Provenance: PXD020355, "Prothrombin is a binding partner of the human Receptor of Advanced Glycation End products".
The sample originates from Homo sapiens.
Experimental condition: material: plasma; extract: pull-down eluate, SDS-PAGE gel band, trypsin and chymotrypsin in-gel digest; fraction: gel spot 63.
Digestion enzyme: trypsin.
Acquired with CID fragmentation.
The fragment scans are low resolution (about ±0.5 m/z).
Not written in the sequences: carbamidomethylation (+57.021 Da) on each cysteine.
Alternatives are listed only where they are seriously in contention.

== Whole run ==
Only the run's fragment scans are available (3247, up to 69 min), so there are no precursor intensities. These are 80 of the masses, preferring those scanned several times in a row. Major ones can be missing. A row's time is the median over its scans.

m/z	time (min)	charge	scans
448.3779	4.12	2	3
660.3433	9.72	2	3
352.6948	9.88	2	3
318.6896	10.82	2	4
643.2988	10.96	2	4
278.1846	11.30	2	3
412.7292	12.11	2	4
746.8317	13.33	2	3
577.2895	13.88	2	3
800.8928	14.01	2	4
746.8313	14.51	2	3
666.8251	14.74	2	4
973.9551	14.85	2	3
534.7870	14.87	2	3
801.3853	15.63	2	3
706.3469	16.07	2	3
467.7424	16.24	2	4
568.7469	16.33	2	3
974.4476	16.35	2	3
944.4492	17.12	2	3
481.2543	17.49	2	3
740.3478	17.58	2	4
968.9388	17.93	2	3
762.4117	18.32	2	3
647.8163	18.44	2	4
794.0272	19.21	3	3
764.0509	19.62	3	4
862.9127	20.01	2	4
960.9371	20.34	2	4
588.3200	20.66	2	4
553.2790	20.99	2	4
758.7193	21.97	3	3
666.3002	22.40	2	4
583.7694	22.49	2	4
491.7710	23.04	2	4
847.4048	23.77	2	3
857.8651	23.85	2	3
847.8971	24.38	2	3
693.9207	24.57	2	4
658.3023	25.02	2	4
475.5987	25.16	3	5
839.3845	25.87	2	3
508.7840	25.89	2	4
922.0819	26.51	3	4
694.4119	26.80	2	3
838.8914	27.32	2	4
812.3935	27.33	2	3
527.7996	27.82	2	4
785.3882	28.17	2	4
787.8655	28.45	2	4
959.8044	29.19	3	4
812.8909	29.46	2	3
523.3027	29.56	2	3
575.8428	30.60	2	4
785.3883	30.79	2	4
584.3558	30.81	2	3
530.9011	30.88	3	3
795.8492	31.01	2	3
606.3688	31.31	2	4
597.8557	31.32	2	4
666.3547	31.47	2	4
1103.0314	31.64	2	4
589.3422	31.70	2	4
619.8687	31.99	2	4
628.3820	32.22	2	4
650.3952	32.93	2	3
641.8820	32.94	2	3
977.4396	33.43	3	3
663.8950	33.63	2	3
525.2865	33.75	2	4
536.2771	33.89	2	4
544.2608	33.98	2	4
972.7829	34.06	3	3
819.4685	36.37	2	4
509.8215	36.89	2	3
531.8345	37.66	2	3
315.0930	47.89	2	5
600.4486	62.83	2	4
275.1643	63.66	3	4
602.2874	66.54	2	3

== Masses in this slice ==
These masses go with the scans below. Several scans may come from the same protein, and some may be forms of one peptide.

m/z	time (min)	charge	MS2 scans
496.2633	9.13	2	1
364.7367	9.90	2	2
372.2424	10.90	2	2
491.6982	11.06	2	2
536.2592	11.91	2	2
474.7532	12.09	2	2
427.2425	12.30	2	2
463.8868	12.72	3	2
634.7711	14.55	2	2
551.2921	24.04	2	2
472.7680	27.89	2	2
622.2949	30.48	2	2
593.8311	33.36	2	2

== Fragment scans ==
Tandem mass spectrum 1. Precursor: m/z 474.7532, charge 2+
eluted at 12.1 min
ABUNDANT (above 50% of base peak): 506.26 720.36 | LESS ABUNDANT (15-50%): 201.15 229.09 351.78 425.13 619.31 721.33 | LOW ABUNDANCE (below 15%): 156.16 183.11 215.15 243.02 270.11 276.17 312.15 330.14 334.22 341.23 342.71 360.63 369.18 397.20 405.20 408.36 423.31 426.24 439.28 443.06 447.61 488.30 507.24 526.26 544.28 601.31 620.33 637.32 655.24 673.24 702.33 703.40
Identified fragments: y3 at 405.20 | y4 at 506.26 | y5 at 619.31 | b3 at 330.14 | b5 at 544.28 | y4-H2O at 488.30 | y5-H2O at 601.31 | b3-H2O at 312.15 | b4-H2O at 425.13 | b5-H2O at 526.26 | a2 at 215.15 | y4 isotope at 507.24 | y5 isotope at 620.33
Shortlist:
1. LESITTER: 95%
Protein: Keratin, type II cytoskeletal 75 (KRT75, O95678) (or a close relative), a common contaminant

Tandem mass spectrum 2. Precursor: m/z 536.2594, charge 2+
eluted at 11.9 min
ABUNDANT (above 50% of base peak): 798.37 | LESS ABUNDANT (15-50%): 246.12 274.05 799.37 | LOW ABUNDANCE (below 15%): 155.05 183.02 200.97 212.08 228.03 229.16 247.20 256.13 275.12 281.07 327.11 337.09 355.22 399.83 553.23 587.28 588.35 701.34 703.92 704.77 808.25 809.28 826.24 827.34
Identified fragments: y5 at 587.28 | y7 at 798.37 | y7 2+ at 399.83 | b2 at 274.05 | b7 at 826.24 | y2-H2O at 228.03 | y2-NH3 at 229.16 | b7-H2O at 808.25 | y2 or a2 at 246.12 | y5 isotope at 588.35 | y7 isotope at 799.37 | b7 isotope at 827.34
Shortlist:
1. CLPNPEDVK: 99%
Protein: C4b-binding protein alpha chain (C4BPA, P04003)

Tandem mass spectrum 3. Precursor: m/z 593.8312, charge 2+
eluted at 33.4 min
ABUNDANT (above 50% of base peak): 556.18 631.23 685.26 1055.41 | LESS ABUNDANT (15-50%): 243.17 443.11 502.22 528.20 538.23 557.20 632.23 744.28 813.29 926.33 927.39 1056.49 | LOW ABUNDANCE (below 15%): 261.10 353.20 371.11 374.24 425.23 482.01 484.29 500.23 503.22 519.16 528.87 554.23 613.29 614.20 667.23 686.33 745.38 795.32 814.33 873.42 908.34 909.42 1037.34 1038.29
Identified fragments: y2 at 261.10 | y3 at 374.24 | y4 at 502.22 | y5 at 631.23 | y6 at 744.28 | y7 at 873.42 | b4 at 443.11 | b5 at 556.18 | b6 at 685.26 | b7 at 813.29 | b8 at 926.33 | b9 at 1055.41 | y4-H2O at 484.29 | y5-H2O at 613.29 | b4-H2O at 425.23 | b5-H2O at 538.23 | b6-H2O at 667.23 | b7-H2O at 795.32 | b8-H2O at 908.34 | b8-NH3 at 909.42 | b9-H2O at 1037.34 | a5 at 528.20 | y4 isotope at 503.22 | b5 isotope at 557.20 | y5 isotope at 632.23 | b6 isotope at 686.33 | y6 isotope at 745.38 | b7 isotope at 814.33 | b8 isotope at 927.39 | b9-H2O isotope at 1038.29 | b9 isotope at 1056.49
Shortlist:
1. LSLEIEQLEL: 99%
Protein: C4b-binding protein alpha chain (C4BPA, P04003)

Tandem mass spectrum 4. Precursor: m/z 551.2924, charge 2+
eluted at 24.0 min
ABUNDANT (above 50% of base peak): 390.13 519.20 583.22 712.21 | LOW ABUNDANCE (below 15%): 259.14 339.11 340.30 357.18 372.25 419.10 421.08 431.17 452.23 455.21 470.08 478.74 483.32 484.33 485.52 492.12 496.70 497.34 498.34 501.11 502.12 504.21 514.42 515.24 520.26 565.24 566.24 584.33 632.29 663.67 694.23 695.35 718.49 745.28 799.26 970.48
Identified fragments: y7 at 632.29 | y8 at 745.28 | b3 at 357.18 | b4 at 470.08 | b7 at 799.26 | b10 at 970.48 | y6-H2O at 515.24 | b3-H2O at 339.11 | b4-H2O at 452.23
Shortlist:
1. EVQLVETGGGL: 75%
2. something unlisted: 25%
Protein: Immunoglobulin alpha-2 heavy chain (P0DOX2) (or a close relative), if the peptide is right

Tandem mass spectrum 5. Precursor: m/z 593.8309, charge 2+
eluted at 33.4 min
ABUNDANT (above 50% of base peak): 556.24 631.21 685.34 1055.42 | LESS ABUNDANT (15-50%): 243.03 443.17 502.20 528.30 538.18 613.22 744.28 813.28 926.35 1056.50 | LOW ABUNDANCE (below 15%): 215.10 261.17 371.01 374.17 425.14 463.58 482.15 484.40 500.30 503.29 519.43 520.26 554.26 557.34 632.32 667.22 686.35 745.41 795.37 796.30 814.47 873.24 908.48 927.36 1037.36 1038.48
Same precursor as scan 3 and at about the same time. The peaks in common include that scan's b8, b9, y2, y3, y4, y5, y6 and y7.
Identified fragments: y2 at 261.17 | y3 at 374.17 | y4 at 502.20 | y5 at 631.21 | y6 at 744.28 | y7 at 873.24 | b4 at 443.17 | b5 at 556.24 | b6 at 685.34 | b7 at 813.28 | b8 at 926.35 | b9 at 1055.42 | y2-H2O at 243.03 | y5-H2O at 613.22 | b4-H2O at 425.14 | b5-H2O at 538.18 | b6-H2O at 667.22 | b7-H2O at 795.37 | b8-H2O at 908.48 | b9-H2O at 1037.36 | a5 at 528.30 | y4 isotope at 503.29 | b5 isotope at 557.34 | y5 isotope at 632.32 | b6 isotope at 686.35 | y6 isotope at 745.41 | b7 isotope at 814.47 | b8 isotope at 927.36
Shortlist:
1. LSLEIEQLEL: 99%
Protein: C4b-binding protein alpha chain (C4BPA, P04003)

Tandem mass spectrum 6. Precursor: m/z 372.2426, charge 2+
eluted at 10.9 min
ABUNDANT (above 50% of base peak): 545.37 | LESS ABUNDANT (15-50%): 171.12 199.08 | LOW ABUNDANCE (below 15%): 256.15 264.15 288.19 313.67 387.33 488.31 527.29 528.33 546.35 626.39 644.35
Identified fragments: y2 at 288.19 | y3 at 387.33 | y4 at 488.31 | y5 at 545.37 | y6 at 644.35 | b2 at 199.08 | b3 at 256.15 | y5-H2O at 527.29 | y6-H2O at 626.39 | a2 at 171.12 | y5 isotope at 546.35
Shortlist:
1. VVGTVLR: 99%
Protein: C4b-binding protein alpha chain (C4BPA, P04003)

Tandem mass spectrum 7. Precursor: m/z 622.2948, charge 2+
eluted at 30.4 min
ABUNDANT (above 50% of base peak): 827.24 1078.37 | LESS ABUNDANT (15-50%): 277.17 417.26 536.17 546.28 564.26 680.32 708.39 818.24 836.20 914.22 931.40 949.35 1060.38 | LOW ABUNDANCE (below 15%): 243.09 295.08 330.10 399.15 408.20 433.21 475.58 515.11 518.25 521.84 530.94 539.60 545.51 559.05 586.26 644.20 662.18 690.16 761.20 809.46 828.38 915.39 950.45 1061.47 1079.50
Identified fragments: y2 at 295.08 | y3 at 408.20 | y4 at 536.17 | y6 at 680.32 | y7 at 827.24 | y8 at 914.22 | b3 at 330.10 | b4 at 417.26 | b5 at 564.26 | b7 at 708.39 | b8 at 836.20 | b9 at 949.35 | b10 at 1078.37 | y2-H2O at 277.17 | y4-H2O at 518.25 | y6-H2O at 662.18 | y7-H2O at 809.46 | b4-H2O at 399.15 | b5-H2O at 546.28 | b7-H2O at 690.16 | b8-H2O at 818.24 | b9-H2O at 931.40 | b10-H2O at 1060.38 | y7 isotope at 828.38 | y8 isotope at 915.39 | b9 isotope at 950.45 | b10 isotope at 1079.50
Shortlist:
1. TDLSFGSQIEF: 99%
Protein: C4b-binding protein alpha chain (C4BPA, P04003)

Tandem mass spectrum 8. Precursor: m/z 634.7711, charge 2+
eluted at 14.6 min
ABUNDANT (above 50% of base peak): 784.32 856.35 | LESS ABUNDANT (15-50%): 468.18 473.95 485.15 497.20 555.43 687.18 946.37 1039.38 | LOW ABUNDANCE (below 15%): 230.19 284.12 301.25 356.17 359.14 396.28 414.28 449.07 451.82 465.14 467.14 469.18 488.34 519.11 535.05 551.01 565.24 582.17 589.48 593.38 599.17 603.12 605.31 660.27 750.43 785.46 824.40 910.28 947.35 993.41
Identified fragments: y2 at 230.19 | y3 at 359.14 | y4 at 519.11 | y6 at 687.18 | y7 at 784.32 | b2 at 301.25 | b4 at 485.15 | b5 at 582.17 | b7 at 750.43 | b8 at 910.28 | b9 at 1039.38 | b2-NH3 at 284.12 | b4-H2O at 467.14 | b4-NH3 at 468.18 | b5-NH3 at 565.24 | y7 isotope at 785.46
Shortlist:
1. WNPSPPACEPN: 99%
Protein: C4b-binding protein alpha chain (C4BPA, P04003)

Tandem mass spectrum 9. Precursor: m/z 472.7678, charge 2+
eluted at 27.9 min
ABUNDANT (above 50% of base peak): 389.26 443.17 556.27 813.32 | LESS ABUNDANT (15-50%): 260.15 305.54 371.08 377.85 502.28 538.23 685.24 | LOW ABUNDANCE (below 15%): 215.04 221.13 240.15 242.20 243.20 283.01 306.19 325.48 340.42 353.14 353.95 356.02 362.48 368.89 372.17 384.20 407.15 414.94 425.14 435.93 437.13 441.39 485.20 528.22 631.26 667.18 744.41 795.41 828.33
Compared with scan 5, this peptide measures about 242.13 Da lighter. Recurring here: that scan's b4, b5, b6 and b7. Moved by the same mass: that scan's y4 to 260.15 (y2 here), y5 to 389.26 (y3 here), y6 to 502.28 (y4 here), y7 to 631.26 (y5 here).
Identified fragments: y2 at 260.15 | y3 at 389.26 | y4 at 502.28 | y5 at 631.26 | y6 at 744.41 | b4 at 443.17 | b5 at 556.27 | b6 at 685.24 | b7 at 813.32 | y4-NH3 at 485.20 | b4-H2O at 425.14 | b5-H2O at 538.23 | b7-H2O at 795.41
Shortlist:
1. LSLEIEQL: 99%
Protein: C4b-binding protein alpha chain (C4BPA, P04003) (or a close relative)

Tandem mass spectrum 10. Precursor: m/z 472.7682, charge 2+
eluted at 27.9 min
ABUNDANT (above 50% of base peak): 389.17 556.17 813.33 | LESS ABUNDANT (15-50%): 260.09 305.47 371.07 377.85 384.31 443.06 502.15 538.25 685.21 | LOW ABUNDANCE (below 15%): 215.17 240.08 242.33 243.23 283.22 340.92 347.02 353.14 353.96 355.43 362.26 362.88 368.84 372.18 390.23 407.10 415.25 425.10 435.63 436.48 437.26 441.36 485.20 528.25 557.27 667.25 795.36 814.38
Same precursor as scan 9 and at about the same time. Shared peaks include that scan's b4, b5, b6, b7, y2, y3 and y4.
Identified fragments: y2 at 260.09 | y3 at 389.17 | y4 at 502.15 | b4 at 443.06 | b5 at 556.17 | b6 at 685.21 | b7 at 813.33 | y3-H2O at 371.07 | y4-NH3 at 485.20 | b4-H2O at 425.10 | b5-H2O at 538.25 | b6-H2O at 667.25 | b7-H2O at 795.36 | a5 at 528.25 | y3 isotope at 390.23 | b5 isotope at 557.27
Shortlist:
1. LSLEIEQL: 99%
Protein: C4b-binding protein alpha chain (C4BPA, P04003) (or a close relative)

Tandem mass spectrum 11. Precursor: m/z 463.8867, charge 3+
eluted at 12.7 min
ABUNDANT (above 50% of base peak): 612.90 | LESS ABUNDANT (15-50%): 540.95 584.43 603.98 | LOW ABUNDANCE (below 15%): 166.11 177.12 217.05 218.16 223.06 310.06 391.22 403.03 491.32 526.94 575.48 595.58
Identified fragments: y1 at 166.11 | y2 at 223.06 | y3 at 310.06 | b9 2+ at 491.32 | b10 2+ at 540.95 | b11 2+ at 584.43 | b12 2+ at 612.90 | b12-H2O 2+ at 603.98
Shortlist:
1. KPDVSHGEMVSGF: 90%
Protein: C4b-binding protein alpha chain (C4BPA, P04003)

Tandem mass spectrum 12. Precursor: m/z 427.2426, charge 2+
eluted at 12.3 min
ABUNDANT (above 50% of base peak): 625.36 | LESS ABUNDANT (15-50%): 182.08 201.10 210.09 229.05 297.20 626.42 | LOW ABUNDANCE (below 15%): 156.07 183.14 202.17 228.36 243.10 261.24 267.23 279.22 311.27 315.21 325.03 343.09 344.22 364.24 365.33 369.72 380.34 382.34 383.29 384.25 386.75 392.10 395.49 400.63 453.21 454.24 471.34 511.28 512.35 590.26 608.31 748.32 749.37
Identified fragments: y3 at 383.29 | y5 at 625.36 | b2 at 229.05 | b4 at 471.34 | a2 at 201.10 | y3 isotope at 384.25 | y5 isotope at 626.42
Shortlist:
1. DILEHVK: 99%
Protein: Apolipoprotein B-100 (APOB, P04114)

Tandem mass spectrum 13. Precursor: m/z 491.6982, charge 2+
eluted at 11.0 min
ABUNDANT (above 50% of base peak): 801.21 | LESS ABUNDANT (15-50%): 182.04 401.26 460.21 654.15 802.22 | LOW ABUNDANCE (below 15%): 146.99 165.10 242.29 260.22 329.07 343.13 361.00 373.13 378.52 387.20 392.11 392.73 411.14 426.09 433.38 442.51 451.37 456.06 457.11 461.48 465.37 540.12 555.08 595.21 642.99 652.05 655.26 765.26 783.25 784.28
Identified fragments: y1 at 182.04 | y2 at 329.07 | b4 at 411.14 | b5 at 540.12 | b6 at 654.15 | b7 at 801.21 | b7 2+ at 401.26 | y4-NH3 at 555.08 | b7-H2O at 783.25 | b6 isotope at 655.26 | b7 isotope at 802.22
Shortlist:
1. HSGEENFY: 98%
Protein: C4b-binding protein alpha chain (C4BPA, P04003)

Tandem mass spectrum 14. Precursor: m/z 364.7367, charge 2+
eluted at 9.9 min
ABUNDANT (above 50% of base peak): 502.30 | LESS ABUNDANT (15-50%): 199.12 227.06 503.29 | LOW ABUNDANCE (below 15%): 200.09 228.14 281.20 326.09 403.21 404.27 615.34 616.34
Identified fragments: y4 at 403.21 | y5 at 502.30 | y6 at 615.34 | b2 at 227.06 | a2 at 199.12 | y4 isotope at 404.27 | y5 isotope at 503.29 | y6 isotope at 616.34
Shortlist:
1. ILVGQAK: 98%
Protein: C4b-binding protein alpha chain (C4BPA, P04003)

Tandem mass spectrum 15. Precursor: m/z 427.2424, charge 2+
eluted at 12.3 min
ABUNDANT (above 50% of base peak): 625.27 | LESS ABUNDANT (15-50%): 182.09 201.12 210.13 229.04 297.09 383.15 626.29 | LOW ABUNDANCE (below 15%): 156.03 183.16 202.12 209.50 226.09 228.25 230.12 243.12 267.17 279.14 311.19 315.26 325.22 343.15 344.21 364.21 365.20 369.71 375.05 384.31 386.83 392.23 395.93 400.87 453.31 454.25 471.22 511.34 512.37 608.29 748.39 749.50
The same precursor as scan 12 and at about the same time. The peaks in common include that scan's b2, b4, y3 and y5.
Identified fragments: y3 at 383.15 | y5 at 625.27 | b2 at 229.04 | b4 at 471.22 | y2-H2O at 228.25 | a2 at 201.12 | y3 isotope at 384.31 | y5 isotope at 626.29
Shortlist:
1. DILEHVK: 99%
Protein: Apolipoprotein B-100 (APOB, P04114)

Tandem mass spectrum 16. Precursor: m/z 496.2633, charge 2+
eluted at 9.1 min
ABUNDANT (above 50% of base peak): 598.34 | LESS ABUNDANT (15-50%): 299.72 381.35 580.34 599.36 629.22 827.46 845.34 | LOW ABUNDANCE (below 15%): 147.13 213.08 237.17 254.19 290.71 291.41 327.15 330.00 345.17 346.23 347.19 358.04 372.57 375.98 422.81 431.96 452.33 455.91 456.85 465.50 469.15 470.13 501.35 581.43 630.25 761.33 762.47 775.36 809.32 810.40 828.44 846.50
Identified fragments: y1 at 147.13 | y3 at 345.17 | y4 at 501.35 | y5 at 598.34 | y5 2+ at 299.72 | y6 at 761.33 | y6 2+ at 381.35 | b7 at 845.34 | y3-H2O at 327.15 | y5-H2O at 580.34 | b2-H2O at 213.08 | b5-H2O at 629.22 | b7-H2O at 827.46 | y5 isotope at 599.36 | y6 isotope at 762.47 | b7-H2O isotope at 828.44 | b7 isotope at 846.50
Shortlist:
1. ETYPRPTK: 99%
Protein: C4b-binding protein alpha chain (C4BPA, P04003)

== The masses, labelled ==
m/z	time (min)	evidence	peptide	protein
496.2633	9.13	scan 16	ETYPRPTK	C4BPA
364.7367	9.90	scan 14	ILVGQAK	C4BPA
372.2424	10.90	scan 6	VVGTVLR	C4BPA
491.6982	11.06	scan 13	HSGEENFY	C4BPA
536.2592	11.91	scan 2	CLPNPEDVK	C4BPA
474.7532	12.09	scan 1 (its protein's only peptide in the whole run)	LESITTER	KRT75 (or a close relative), a contaminant (rests on one peptide)
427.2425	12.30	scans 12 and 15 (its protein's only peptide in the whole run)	DILEHVK	APOB (rests on one peptide)
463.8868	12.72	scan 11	KPDVSHGEMVSGF	C4BPA
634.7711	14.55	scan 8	WNPSPPACEPN	C4BPA
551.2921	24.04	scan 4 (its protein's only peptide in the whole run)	EVQLVETGGGL (uncertain)	Immunoglobulin alpha-2 heavy chain (P0DOX2) (or a close relative), if the peptide is right (rests on one peptide)
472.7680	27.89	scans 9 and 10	LSLEIEQL	C4BPA (or a close relative)
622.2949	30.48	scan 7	TDLSFGSQIEF	C4BPA
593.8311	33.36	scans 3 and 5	LSLEIEQLEL	C4BPA

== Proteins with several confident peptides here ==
- Scans 2, 3, 5, 6, 7, 8, 9, 10, 11, 13, 14 and 16: 10 peptides of C4b-binding protein alpha chain (C4BPA, P04003). These scans cover residues 128-138, 186-193, 241-253, 287-297, 311-318, 323-329, 459-465, 558-566 and 574-583 of its 597 residues. 1 of the peptides could also come from a close relative.